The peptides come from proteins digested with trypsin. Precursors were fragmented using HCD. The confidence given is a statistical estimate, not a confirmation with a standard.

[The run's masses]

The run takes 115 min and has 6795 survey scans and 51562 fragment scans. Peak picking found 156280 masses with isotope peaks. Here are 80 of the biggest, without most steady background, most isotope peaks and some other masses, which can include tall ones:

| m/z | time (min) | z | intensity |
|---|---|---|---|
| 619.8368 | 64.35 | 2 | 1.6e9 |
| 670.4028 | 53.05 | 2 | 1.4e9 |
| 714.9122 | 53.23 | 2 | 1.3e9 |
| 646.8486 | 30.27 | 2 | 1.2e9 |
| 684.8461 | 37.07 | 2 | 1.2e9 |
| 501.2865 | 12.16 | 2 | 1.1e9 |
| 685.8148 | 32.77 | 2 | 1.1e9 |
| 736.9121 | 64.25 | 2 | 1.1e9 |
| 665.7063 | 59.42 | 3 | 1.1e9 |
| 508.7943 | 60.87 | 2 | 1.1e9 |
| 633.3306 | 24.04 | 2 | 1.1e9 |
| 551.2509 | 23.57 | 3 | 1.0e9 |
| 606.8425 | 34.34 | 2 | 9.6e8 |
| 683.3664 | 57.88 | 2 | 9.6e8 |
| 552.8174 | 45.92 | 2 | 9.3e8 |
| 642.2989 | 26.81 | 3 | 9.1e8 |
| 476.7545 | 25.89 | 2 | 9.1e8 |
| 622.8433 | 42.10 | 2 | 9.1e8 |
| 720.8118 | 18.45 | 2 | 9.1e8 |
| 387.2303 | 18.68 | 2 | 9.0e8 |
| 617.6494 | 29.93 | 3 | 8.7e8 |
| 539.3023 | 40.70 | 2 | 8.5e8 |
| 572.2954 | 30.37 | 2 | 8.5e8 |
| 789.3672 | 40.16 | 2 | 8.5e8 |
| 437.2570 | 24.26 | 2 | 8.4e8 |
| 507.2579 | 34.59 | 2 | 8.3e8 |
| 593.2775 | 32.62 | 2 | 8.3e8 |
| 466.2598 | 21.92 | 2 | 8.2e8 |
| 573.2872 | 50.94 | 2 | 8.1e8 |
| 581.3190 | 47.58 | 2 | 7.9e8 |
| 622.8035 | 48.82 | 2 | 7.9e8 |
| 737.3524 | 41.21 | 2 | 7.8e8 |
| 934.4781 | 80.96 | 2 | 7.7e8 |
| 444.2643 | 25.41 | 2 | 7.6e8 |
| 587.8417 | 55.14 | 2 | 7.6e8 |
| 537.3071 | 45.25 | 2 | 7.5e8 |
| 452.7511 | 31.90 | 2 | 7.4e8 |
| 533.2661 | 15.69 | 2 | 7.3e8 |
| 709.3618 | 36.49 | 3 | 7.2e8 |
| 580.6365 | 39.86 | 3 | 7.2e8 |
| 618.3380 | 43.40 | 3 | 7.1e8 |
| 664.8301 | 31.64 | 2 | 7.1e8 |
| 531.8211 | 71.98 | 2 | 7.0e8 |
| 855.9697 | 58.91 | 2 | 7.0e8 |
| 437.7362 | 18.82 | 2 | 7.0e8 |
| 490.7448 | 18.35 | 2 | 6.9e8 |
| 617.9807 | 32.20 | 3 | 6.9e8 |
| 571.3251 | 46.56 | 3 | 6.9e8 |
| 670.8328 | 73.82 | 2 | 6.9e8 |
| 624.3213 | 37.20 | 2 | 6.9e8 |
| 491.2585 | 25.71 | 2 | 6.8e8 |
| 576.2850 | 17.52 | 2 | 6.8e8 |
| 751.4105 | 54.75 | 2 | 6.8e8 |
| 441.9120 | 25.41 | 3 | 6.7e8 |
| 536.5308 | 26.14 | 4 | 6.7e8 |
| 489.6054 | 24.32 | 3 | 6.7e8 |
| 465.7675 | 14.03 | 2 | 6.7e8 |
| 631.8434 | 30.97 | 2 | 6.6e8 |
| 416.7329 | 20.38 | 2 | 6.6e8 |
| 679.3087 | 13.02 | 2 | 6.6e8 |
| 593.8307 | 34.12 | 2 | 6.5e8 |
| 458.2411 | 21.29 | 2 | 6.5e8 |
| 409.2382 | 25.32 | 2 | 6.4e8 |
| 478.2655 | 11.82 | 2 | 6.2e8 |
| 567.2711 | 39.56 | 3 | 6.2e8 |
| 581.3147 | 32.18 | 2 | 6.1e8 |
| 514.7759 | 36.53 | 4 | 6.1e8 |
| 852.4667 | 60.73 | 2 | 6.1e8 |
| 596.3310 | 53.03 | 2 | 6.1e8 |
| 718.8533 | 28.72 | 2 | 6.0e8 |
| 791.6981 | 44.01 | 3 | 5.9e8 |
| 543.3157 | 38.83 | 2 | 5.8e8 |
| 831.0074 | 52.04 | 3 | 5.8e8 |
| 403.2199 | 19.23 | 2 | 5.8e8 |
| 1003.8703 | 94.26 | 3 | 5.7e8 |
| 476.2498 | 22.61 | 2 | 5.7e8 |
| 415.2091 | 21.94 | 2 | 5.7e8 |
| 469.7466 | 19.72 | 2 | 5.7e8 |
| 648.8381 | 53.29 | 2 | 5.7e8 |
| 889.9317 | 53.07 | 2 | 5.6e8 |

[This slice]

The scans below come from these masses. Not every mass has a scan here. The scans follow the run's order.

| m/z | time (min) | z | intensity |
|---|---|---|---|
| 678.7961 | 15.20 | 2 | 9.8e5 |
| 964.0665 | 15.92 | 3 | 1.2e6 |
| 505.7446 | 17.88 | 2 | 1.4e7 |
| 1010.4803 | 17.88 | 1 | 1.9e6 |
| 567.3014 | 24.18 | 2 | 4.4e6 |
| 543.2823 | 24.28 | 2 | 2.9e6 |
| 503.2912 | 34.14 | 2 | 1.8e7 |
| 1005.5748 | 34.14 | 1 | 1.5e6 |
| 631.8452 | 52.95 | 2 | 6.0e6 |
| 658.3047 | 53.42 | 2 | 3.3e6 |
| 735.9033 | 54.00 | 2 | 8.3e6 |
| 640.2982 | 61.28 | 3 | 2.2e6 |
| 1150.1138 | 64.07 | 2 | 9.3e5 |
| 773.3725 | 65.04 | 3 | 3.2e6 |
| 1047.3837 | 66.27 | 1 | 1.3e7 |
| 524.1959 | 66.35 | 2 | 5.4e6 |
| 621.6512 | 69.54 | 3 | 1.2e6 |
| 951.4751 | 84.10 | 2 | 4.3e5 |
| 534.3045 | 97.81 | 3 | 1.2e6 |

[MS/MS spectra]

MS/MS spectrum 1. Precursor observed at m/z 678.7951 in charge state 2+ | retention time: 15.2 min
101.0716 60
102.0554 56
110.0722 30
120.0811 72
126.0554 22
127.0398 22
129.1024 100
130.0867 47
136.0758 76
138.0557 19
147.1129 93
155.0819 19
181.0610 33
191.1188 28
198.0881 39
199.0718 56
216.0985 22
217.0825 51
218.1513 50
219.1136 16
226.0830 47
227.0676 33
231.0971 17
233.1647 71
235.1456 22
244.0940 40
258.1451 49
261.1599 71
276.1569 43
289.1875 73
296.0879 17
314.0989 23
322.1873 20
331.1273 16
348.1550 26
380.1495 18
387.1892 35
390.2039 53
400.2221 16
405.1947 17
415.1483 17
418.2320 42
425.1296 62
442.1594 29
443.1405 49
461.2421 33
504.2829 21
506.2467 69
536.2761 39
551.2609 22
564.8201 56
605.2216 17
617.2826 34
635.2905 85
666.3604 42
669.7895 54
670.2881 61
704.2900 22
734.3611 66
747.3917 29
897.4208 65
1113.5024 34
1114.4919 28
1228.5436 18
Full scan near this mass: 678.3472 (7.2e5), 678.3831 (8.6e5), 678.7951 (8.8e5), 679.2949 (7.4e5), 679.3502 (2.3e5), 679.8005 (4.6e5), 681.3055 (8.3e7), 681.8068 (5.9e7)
Ion assignments: 101.07 a1, 102.06 imm(E), 129.10 y1-H2O, 130.09 y1-NH3, 136.08 imm(Y), 147.11 y1, 199.07 internal-SE-H2O, 216.10 a2, 217.08 internal-SE, 226.08 b2-H2O, 227.07 b2-NH3, 231.10 internal-ET, 244.09 b2, 258.15 y2-H2O, 276.16 y2, 314.10 b3-NH3, 331.13 b3, 380.15 internal-SEY, 387.19 y3-H2O, 405.19 y3, 442.16 b4-H2O, 443.14 b4-NH3, 506.25 y4, 605.22 b5-H2O, 617.28 y5-H2O, 635.29 y5, 669.79 precursor-H2O++, 670.29 precursor-NH3++, 704.29 b6-H2O, 734.36 y6, 897.42 y7, 1113.50 y9, 1228.54 y10
First choice: QDSEYVETEEK
Estimated probability: 0.99

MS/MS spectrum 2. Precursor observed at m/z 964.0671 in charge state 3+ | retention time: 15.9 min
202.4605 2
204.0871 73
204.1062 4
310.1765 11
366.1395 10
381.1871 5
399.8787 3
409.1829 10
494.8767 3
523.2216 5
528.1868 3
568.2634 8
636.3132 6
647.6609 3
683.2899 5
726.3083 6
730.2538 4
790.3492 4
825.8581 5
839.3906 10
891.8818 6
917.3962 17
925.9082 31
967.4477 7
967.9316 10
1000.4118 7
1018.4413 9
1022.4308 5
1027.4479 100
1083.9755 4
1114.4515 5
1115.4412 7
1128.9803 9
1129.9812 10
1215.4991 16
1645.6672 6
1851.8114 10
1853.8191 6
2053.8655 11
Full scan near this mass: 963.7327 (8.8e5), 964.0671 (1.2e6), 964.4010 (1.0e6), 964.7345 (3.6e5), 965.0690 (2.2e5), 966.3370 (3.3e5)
Ion assignments: 204.09 oxonium HexNAc, 310.18 y2, 366.14 oxonium HexHexNAc, 381.19 a4, 409.18 b4, 523.22 b5, 528.19 oxonium Hex2HexNAc, 568.26 y4, 636.31 b6, 683.29 y5, 790.35 y13++, 825.86 y14++, 925.91 Y0++, 1000.41 y8, 1027.45 Y1++, 1114.45 y9, 1128.98 Y2++, 1215.50 y10, 2053.87 Y1
First choice: AEAHNITNTSEDEEYK plus an N-glycan near 1038 Da; its composition is open, taking the precursor as the M+1 isotope peak
Estimated probability: 0.90

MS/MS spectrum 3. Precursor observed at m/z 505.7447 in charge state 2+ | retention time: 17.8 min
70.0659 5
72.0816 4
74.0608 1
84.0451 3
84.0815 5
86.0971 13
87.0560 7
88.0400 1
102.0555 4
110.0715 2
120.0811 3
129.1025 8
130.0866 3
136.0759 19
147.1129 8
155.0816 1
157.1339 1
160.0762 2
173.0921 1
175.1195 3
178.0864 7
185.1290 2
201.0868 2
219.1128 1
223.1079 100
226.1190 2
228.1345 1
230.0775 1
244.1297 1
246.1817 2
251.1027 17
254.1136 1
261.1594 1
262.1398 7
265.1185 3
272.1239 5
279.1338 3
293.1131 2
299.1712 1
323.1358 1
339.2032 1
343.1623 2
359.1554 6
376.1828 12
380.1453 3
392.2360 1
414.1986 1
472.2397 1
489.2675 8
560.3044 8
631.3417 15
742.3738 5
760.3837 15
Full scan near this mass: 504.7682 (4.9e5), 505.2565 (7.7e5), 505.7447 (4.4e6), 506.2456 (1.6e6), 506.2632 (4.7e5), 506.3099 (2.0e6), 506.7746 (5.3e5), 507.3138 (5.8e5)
Ion assignments: 84.05 imm(E-H2O), 84.08 imm(K-NH3), 86.10 imm(L/I), 87.06 imm(N), 88.04 imm(D), 102.06 imm(E), 129.10 y1-H2O, 130.09 y1-NH3, 136.08 imm(Y), 147.11 y1, 157.13 internal-AL-CO, 173.09 internal-EA-CO, 185.13 internal-AL, 201.09 internal-EA, 223.11 a2, 228.13 internal-LN, 230.08 internal-ND, 244.13 y2-H2O, 251.10 b2, 254.11 internal-EAA-H2O, 262.14 y2, 265.12 internal-YE-CO, 272.12 internal-EAA, 293.11 internal-YE, 299.17 internal-ALN, 343.16 internal-LND, 359.16 y3-NH3, 376.18 y3, 380.15 b3, 414.20 internal-ALND, 472.24 y4-NH3, 489.27 y4, 560.30 y5, 631.34 y6, 742.37 y7-H2O, 760.38 y7
First choice: SYEAALNDK
Estimated probability: 0.99

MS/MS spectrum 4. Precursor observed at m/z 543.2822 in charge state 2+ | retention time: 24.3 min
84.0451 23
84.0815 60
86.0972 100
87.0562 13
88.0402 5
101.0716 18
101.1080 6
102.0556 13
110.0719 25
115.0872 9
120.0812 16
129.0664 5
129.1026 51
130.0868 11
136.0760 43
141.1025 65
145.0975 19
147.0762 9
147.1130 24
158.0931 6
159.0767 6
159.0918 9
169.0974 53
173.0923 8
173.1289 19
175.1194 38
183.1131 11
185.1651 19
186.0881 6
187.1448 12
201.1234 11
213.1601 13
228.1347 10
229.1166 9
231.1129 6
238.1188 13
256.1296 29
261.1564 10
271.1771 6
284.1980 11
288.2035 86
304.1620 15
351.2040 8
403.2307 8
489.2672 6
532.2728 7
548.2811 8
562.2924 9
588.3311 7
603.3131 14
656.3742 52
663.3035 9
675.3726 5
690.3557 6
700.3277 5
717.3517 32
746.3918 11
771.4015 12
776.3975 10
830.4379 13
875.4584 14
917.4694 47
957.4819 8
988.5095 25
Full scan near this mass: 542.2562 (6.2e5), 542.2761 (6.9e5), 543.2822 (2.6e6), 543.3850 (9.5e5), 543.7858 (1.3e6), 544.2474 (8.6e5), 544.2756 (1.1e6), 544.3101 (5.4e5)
Ion assignments: 84.05 imm(E-H2O), 86.10 imm(L/I), 87.06 imm(N), 88.04 imm(D), 102.06 imm(E), 141.10 a2, 158.09 y1-NH3, 159.08 internal-AS, 169.10 b2, 173.13 internal-SL-CO, 175.12 y1, 183.11 internal-SL-H2O, 186.09 internal-NA, 201.12 internal-SL, 228.13 a3, 229.12 internal-DI, 238.12 b3-H2O, 256.13 b3, 271.18 y2-NH3, 288.20 y2, 351.20 b4-H2O, 403.23 y3, 532.27 y4, 603.31 y5, 700.33 y6-NH3, 717.35 y6, 830.44 y7, 917.47 y8, 988.51 y9
First choice: PASLNAEDIR
Estimated probability: 0.99

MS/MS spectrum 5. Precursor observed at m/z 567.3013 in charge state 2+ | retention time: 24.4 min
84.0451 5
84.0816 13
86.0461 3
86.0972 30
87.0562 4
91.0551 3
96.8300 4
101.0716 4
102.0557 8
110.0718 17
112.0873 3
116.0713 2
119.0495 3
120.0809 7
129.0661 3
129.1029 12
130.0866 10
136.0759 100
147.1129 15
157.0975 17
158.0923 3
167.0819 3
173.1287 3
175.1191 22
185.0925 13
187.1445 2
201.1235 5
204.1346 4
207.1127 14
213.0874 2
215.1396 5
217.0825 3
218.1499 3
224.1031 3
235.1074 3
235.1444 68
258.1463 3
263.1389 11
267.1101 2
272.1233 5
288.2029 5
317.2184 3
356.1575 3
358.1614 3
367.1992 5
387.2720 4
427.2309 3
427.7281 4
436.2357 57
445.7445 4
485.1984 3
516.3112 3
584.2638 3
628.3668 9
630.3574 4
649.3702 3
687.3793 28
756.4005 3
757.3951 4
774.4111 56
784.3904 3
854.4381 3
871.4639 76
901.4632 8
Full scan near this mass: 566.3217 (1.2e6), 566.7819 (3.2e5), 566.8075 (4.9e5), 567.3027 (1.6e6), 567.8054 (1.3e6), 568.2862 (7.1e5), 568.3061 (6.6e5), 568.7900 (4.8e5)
Ion assignments: 84.05 imm(E-H2O), 86.10 imm(L/I), 87.06 imm(N), 102.06 imm(E), 112.09 imm(R-NH3), 136.08 imm(Y), 157.10 internal-PS-CO, 158.09 y1-NH3, 167.08 internal-PS-H2O, 175.12 y1, 185.09 internal-PS, 235.14 a2, 263.14 b2, 288.20 y2, 356.16 internal-PSGN, 387.27 y3, 427.23 y8-H2O++, 436.24 y8++, 485.20 internal-PSGNE, 516.31 y4, 584.26 internal-PSGNEV, 630.36 y5, 687.38 y6, 756.40 y7-H2O, 774.41 y7, 854.44 y8-NH3, 871.46 y8
First choice: YVPSGNEVIR
Estimated probability: 0.99

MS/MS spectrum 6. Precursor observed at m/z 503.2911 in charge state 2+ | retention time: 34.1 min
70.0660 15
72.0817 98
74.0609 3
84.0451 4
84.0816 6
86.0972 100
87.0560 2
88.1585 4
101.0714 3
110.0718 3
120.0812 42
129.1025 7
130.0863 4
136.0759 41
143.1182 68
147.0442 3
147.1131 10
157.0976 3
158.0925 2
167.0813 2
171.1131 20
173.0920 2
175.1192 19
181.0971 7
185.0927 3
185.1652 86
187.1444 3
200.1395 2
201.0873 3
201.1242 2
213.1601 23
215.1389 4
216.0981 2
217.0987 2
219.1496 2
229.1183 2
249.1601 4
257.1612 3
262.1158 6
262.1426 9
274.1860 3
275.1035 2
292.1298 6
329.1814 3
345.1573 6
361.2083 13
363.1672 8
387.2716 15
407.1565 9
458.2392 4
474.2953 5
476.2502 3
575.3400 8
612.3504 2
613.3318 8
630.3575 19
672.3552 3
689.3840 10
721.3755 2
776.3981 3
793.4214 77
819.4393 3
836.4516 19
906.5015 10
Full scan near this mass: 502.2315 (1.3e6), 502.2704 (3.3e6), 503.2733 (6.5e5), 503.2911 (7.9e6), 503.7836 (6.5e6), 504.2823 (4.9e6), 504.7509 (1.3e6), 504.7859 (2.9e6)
Ion assignments: 72.08 imm(V), 84.05 imm(Q-NH3), 86.10 imm(L/I), 101.07 imm(Q), 136.08 imm(Y), 158.09 y1-NH3, 175.12 y1, 185.17 a2, 201.12 internal-DI-CO, 213.16 b2, 229.12 internal-DI, 257.16 y2-NH3, 274.19 y2, 292.13 internal-YQ, 387.27 y3, 407.16 internal-YQD, 612.35 y5-H2O, 613.33 y5-NH3, 630.36 y5, 776.40 y6-NH3, 793.42 y6, 906.50 y7
First choice: VIYQDIVR
Estimated probability: 0.99

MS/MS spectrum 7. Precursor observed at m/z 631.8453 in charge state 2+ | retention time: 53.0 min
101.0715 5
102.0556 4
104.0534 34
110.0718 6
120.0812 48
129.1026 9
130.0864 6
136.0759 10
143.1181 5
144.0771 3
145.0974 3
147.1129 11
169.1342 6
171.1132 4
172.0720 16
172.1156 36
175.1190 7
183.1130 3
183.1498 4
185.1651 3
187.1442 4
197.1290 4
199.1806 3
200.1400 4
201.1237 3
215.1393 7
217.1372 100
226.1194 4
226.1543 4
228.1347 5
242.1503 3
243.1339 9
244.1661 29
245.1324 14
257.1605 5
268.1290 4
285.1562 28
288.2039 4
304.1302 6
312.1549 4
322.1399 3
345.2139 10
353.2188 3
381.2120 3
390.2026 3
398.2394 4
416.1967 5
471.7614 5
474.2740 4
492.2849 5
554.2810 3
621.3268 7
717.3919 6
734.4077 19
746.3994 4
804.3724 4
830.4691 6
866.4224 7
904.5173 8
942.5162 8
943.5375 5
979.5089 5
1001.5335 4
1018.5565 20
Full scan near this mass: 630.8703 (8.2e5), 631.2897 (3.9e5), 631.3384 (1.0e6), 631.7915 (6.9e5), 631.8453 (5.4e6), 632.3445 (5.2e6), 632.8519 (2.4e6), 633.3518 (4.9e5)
Ion assignments: 102.06 imm(E), 104.05 imm(M), 120.08 imm(F), 129.10 y1-H2O, 130.09 y1-NH3, 143.12 internal-GI-CO, 144.08 internal-NG-CO, 147.11 y1, 171.11 internal-GI, 172.07 internal-NG, 200.14 internal-IN-CO, 215.14 internal-IE-CO, 217.14 a2, 226.15 y2-H2O, 228.13 internal-IN, 243.13 internal-IE, 244.17 y2, 245.13 b2, 285.16 internal-ING, 345.21 y3, 390.20 internal-IEF, 398.24 internal-INGI, 416.20 b4, 474.27 y4-H2O, 492.28 y4, 621.33 y5, 734.41 y6, 830.47 y7-NH3, 904.52 y8, 1001.53 y9-NH3, 1018.56 y9
First choice: MINGIIEFTPK
Estimated probability: 0.99

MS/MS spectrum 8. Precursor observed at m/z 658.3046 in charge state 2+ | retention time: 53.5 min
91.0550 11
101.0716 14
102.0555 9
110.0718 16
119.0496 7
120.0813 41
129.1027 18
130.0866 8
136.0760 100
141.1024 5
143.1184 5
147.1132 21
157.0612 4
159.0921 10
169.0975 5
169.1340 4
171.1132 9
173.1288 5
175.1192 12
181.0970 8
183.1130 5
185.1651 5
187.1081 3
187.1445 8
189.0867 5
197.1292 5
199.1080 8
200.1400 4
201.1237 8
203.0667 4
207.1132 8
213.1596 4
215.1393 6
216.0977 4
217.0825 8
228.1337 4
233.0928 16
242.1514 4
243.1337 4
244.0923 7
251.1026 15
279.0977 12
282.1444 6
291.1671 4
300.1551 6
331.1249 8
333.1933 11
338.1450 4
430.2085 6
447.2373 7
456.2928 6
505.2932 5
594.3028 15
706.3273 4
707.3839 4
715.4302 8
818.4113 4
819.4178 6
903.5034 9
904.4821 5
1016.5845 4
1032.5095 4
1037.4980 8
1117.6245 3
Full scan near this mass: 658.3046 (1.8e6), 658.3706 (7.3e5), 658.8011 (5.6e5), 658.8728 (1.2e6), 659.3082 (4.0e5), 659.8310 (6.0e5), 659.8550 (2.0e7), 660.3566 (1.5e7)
Ion assignments: 101.07 imm(Q), 120.08 imm(F), 129.10 y1-H2O, 130.09 y1-NH3, 136.08 imm(Y), 147.11 y1, 159.09 imm(W), 203.07 internal-DS, 216.10 internal-DQ-CO, 242.15 internal-QI, 244.09 internal-DQ, 251.10 a2, 279.10 b2, 331.12 internal-SDQ, 333.19 y2, 430.21 y3-NH3, 447.24 y3, 594.30 y4, 707.38 y5, 818.41 y6-NH3, 1037.50 y8
First choice: YDSDQIFNWK
Estimated probability: 0.99

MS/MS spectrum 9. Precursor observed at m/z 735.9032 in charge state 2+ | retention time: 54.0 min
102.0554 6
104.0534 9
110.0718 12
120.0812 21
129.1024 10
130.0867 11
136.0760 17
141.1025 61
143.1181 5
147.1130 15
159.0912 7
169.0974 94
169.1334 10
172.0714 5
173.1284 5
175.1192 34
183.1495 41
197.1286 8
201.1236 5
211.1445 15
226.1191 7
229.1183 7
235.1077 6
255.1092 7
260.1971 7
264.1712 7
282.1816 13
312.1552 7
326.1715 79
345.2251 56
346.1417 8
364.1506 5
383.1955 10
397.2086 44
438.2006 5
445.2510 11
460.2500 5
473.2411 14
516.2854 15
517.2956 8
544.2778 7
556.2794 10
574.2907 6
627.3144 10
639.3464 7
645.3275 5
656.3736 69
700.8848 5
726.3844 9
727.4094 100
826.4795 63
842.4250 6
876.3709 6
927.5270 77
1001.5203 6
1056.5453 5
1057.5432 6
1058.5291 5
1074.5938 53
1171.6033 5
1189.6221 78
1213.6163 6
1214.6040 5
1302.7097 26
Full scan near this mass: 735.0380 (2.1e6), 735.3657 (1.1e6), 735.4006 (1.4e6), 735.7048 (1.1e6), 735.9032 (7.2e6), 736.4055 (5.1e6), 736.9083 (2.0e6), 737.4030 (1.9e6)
Ion assignments: 120.08 imm(F), 141.10 a2, 169.10 b2, 169.13 internal-PV-CO, 173.13 internal-TV-CO, 175.12 y1, 183.15 internal-PI-CO, 197.13 internal-PV, 201.12 internal-TV, 211.14 internal-PI, 229.12 internal-ID, 264.17 b3-H2O, 282.18 b3, 312.16 internal-PVD, 326.17 internal-PID, 345.23 y3, 346.14 internal-DFT-H2O, 364.15 internal-DFT, 383.20 internal-APVD, 397.21 b4, 460.25 y4, 473.24 internal-PIDF, 516.29 a5, 544.28 b5, 574.29 internal-PIDFT, 627.31 b6-H2O, 639.35 y6-NH3, 645.33 b6, 656.37 y6, 726.38 b7-H2O, 727.41 y7, 826.48 y8, 927.53 y9, 1074.59 y10, 1171.60 y11-H2O, 1189.62 y11, 1302.71 y12
First choice: APIDFTVAPVDAVR
Estimated probability: 0.99

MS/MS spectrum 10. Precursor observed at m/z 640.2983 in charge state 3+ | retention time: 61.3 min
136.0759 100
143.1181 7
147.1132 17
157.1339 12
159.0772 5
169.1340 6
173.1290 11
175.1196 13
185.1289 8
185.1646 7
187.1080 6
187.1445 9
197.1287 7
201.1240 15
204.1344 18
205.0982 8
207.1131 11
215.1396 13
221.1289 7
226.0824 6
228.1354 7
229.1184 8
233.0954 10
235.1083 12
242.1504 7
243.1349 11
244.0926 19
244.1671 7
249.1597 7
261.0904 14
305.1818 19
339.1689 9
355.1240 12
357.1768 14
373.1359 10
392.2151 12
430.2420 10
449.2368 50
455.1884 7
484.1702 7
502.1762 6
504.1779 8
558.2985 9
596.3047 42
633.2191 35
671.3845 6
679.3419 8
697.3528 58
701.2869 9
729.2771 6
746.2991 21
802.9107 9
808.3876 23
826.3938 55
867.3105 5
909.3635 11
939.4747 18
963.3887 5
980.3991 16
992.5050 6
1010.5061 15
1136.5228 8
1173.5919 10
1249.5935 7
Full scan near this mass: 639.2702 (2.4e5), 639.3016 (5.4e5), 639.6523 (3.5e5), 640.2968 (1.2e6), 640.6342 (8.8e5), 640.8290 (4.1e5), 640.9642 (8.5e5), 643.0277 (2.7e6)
Ion assignments: 136.08 imm(Y), 147.11 y1, 157.13 internal-AI-CO, 159.08 internal-TG, 185.13 internal-AI, 187.11 y2-NH3, 204.13 y2, 205.10 internal-FG, 207.11 internal-YA-CO, 215.14 internal-EI-CO, 226.08 internal-EN-H2O, 233.10 a2, 235.11 internal-YA, 243.13 internal-EI, 244.09 internal-EN, 261.09 b2, 305.18 y3, 339.17 internal-NEI-H2O, 355.12 internal-EEN-H2O, 357.18 internal-NEI, 373.14 internal-EEN, 392.22 y4, 449.24 y5, 502.18 internal-EENE, 504.18 b4, 596.30 y6, 633.22 b5, 679.34 y7-H2O, 697.35 y7, 729.28 b6-NH3, 746.30 b6, 808.39 y8-H2O, 826.39 y8, 909.36 b7, 939.47 y9, 963.39 b8-NH3, 980.40 b8, 992.51 y10-H2O, 1010.51 y10, 1173.59 y11
First choice: MEENEIYAIETFGSTGK
Estimated probability: 0.99

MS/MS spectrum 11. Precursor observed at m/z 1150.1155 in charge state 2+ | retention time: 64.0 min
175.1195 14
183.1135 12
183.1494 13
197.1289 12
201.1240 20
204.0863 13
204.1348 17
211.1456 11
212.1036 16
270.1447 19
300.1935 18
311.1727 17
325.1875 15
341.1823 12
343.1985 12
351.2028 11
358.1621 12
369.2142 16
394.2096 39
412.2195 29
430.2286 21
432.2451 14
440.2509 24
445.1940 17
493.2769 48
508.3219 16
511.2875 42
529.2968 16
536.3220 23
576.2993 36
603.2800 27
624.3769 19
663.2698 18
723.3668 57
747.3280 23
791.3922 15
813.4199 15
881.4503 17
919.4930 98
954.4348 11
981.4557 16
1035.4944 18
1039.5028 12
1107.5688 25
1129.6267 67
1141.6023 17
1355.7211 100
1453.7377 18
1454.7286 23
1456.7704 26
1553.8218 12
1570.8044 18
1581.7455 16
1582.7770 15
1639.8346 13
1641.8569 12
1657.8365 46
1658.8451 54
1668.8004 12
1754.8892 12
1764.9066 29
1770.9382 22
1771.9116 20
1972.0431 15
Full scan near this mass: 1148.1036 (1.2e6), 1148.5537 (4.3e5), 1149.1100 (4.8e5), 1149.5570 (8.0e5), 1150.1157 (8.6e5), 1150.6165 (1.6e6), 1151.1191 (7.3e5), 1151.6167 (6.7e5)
Ion assignments: 183.11 internal-VT-H2O, 183.15 internal-PL-CO, 197.13 internal-PV, 201.12 internal-VT, 204.13 y2, 211.15 internal-PL, 212.10 b3-H2O, 300.19 y3-NH3, 311.17 b4-H2O, 412.22 b5-H2O, 430.23 b5, 432.25 y4, 511.29 b6-H2O, 529.30 b6, 576.30 y6, 603.28 internal-PVFGSD, 624.38 b7-H2O, 723.37 y7, 919.49 y9, 1129.63 y11, 1141.60 precursor-NH3++, 1355.72 y13, 1456.77 y14, 1570.80 y15, 1639.83 y16-H2O, 1657.84 y16, 1658.85 y16 isotope, 1770.94 y17
First choice: AASVTVISNTPEPLPVFGSDIGK
Estimated probability: 0.99

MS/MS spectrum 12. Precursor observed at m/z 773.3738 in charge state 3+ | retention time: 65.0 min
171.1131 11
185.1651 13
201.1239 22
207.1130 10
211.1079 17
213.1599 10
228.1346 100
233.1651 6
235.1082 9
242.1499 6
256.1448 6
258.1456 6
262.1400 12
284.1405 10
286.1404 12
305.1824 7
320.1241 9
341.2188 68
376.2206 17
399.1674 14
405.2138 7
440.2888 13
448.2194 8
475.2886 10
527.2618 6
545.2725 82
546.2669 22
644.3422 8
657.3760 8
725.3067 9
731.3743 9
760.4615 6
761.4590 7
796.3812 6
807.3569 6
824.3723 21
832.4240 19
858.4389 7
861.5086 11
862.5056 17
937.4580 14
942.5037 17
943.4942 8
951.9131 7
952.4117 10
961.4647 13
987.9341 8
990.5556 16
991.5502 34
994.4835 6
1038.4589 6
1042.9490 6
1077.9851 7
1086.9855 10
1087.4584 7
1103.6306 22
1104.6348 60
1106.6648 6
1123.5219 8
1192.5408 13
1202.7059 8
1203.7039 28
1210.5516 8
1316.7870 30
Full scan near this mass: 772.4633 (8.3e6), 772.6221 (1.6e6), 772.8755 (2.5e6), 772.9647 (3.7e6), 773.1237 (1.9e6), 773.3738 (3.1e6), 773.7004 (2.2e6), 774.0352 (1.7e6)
Ion assignments: 201.12 a2, 211.11 b2-H2O, 258.15 a3, 262.14 y2, 286.14 b3, 399.17 b4-H2O, 448.22 y3, 527.26 y4-H2O, 545.27 y4, 644.34 y5, 725.31 b7, 731.37 y6, 796.38 a8, 824.37 b8, 832.42 y7, 937.46 b9, 961.46 y8, 994.48 b10, 1077.99 b20-NH3++, 1123.52 b11, 1192.54 b12-H2O, 1210.55 b12
First choice: DLGMNHGVLGESFETSVPWDK
Estimated probability: 0.90

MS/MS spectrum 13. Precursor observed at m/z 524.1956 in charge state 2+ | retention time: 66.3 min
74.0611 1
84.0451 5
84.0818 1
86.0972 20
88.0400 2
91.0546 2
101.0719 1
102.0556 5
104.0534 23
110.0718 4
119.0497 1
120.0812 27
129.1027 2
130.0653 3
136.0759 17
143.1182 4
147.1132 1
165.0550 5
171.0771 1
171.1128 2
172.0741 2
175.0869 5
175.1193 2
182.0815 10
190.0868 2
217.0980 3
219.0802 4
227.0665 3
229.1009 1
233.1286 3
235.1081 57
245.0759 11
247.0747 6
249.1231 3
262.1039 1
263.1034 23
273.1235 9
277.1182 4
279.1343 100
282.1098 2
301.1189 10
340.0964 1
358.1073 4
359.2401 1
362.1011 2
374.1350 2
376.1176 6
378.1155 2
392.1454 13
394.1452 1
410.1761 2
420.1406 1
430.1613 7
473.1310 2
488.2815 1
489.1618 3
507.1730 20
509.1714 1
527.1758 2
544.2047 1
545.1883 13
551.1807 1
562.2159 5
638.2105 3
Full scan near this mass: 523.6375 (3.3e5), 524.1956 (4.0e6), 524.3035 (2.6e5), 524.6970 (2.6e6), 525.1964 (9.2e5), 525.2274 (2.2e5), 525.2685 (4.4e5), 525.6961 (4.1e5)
Ion assignments: 84.05 imm(E-H2O), 88.04 a1, 102.06 imm(E), 104.05 imm(M), 120.08 imm(F), 136.08 imm(Y), 182.08 y1, 219.08 internal-DM-CO, 227.07 internal-ED-H2O, 229.10 internal-MP, 235.11 a2, 245.08 internal-ED, 247.07 internal-DM, 249.12 internal-FE-CO, 263.10 b2, 277.12 internal-FE, 279.13 y2, 358.11 internal-EDM-H2O, 374.14 b3-H2O, 376.12 internal-EDM, 378.12 internal-DMM, 392.15 b3, 410.18 y3, 489.16 b4-H2O, 507.17 b4, 638.21 b5
First choice: DFEDMMPY
Estimated probability: 0.99

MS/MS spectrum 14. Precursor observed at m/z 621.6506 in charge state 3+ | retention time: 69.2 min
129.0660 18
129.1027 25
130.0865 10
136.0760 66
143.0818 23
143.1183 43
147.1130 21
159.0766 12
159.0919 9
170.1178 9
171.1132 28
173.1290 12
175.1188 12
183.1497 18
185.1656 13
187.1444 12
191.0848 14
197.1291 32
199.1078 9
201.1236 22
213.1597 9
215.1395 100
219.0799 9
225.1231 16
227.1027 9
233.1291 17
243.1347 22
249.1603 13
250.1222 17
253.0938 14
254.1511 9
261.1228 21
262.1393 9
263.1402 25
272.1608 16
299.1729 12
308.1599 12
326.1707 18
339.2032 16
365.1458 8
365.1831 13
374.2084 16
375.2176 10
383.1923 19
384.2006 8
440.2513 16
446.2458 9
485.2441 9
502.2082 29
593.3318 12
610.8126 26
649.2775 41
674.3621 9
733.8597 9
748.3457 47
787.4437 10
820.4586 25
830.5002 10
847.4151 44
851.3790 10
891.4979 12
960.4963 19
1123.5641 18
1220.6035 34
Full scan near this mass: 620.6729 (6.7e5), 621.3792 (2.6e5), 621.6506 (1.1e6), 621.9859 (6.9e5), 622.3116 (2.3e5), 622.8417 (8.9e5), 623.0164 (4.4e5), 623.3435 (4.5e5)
Ion assignments: 129.10 y1-H2O, 130.09 y1-NH3, 136.08 imm(Y), 143.12 internal-GI-CO, 147.11 y1, 159.08 internal-TG, 171.11 internal-GI, 185.17 internal-LV-CO, 199.11 internal-EP-CO, 213.16 internal-LV, 215.14 a2, 225.12 b2-H2O, 227.10 internal-EP, 233.13 internal-PY-CO, 243.13 b2, 250.12 y2, 253.09 internal-HD, 254.15 internal-ITG-H2O, 261.12 internal-PY, 272.16 internal-ITG, 326.17 b3-H2O, 365.15 y3, 374.21 internal-PYL, 383.19 b4-H2O, 384.20 internal-VFH, 502.21 y4, 610.81 y10++, 649.28 y5, 748.35 y6, 847.42 y7, 960.50 y8, 1123.56 y9, 1220.60 y10
First choice: EITGIEPYLVVFHDCK
Estimated probability: 0.99

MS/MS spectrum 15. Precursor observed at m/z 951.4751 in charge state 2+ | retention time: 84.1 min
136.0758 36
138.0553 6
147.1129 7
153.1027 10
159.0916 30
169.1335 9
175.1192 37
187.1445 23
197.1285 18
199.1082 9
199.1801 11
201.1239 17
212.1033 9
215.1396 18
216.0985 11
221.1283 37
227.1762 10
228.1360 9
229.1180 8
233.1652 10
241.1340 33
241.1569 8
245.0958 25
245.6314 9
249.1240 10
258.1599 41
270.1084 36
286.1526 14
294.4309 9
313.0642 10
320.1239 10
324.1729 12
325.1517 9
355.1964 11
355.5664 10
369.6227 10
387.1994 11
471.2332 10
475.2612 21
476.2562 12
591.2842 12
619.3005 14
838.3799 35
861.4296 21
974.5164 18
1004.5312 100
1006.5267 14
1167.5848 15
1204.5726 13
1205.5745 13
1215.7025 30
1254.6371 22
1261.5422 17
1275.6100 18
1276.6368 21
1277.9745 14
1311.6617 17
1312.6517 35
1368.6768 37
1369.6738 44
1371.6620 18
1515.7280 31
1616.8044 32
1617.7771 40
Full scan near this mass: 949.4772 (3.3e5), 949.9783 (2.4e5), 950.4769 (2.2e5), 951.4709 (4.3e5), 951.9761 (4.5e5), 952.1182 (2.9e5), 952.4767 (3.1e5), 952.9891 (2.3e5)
Ion assignments: 136.08 imm(Y), 159.09 imm(W), 175.12 y1, 258.16 a2, 286.15 b2, 355.20 internal-PGSL, 387.20 b3, 591.28 b5, 619.30 y11-NH3++, 1004.53 y9, 1167.58 y10, 1254.64 y11, 1311.66 y12, 1368.68 y13, 1369.67 y13 isotope, 1515.73 y14, 1616.80 y15
First choice: WVTFGGSYPGSLAAWFR
Estimated probability: 0.99

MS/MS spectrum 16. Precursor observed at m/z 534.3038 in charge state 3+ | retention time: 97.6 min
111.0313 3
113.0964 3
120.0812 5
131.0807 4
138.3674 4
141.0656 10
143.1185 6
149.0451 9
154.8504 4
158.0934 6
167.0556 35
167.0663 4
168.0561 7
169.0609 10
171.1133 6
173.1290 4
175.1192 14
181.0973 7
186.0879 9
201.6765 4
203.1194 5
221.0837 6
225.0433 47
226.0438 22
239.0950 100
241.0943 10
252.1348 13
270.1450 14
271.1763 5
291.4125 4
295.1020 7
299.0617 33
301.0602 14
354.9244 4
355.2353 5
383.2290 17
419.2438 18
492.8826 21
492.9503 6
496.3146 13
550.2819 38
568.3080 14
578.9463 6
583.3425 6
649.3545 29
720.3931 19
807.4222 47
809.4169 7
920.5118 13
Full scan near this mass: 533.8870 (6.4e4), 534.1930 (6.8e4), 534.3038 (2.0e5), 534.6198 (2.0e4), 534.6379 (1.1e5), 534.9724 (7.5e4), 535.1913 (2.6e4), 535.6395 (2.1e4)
Ion assignments: 158.09 a2, 169.06 b2-NH3, 175.12 y1, 186.09 b2, 252.13 internal-PTA-H2O, 270.15 internal-PTA, 271.18 y2-NH3, 383.23 internal-PTAL, 419.24 y3, 496.31 internal-PTALL, 550.28 y4, 568.31 b6, 649.35 y5, 720.39 y6, 807.42 y7, 920.51 y8
First choice: ANPTALLLSAVMMLR
Estimated probability: 0.99

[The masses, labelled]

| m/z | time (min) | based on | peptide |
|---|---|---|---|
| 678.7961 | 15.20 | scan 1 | QDSEYVETEEK |
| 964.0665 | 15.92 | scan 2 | AEAHNITNTSEDEEYK plus an N-glycan near 1038 Da; its composition is open, taking the precursor as the M+1 isotope peak |
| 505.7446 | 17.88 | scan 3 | SYEAALNDK |
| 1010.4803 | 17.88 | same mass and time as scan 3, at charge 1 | SYEAALNDK |
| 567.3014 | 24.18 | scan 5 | YVPSGNEVIR |
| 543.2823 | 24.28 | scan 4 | PASLNAEDIR |
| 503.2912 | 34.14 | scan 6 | VIYQDIVR |
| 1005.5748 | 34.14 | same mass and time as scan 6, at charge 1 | VIYQDIVR |
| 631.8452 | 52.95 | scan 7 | MINGIIEFTPK |
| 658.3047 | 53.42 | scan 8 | YDSDQIFNWK |
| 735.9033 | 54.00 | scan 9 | APIDFTVAPVDAVR |
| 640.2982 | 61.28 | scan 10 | MEENEIYAIETFGSTGK |
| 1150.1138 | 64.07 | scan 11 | AASVTVISNTPEPLPVFGSDIGK |
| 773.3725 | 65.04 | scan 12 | DLGMNHGVLGESFETSVPWDK |
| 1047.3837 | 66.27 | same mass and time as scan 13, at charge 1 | DFEDMMPY |
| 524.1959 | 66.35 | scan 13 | DFEDMMPY |
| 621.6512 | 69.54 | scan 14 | EITGIEPYLVVFHDCK |
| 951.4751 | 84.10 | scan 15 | WVTFGGSYPGSLAAWFR |
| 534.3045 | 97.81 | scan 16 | ANPTALLLSAVMMLR |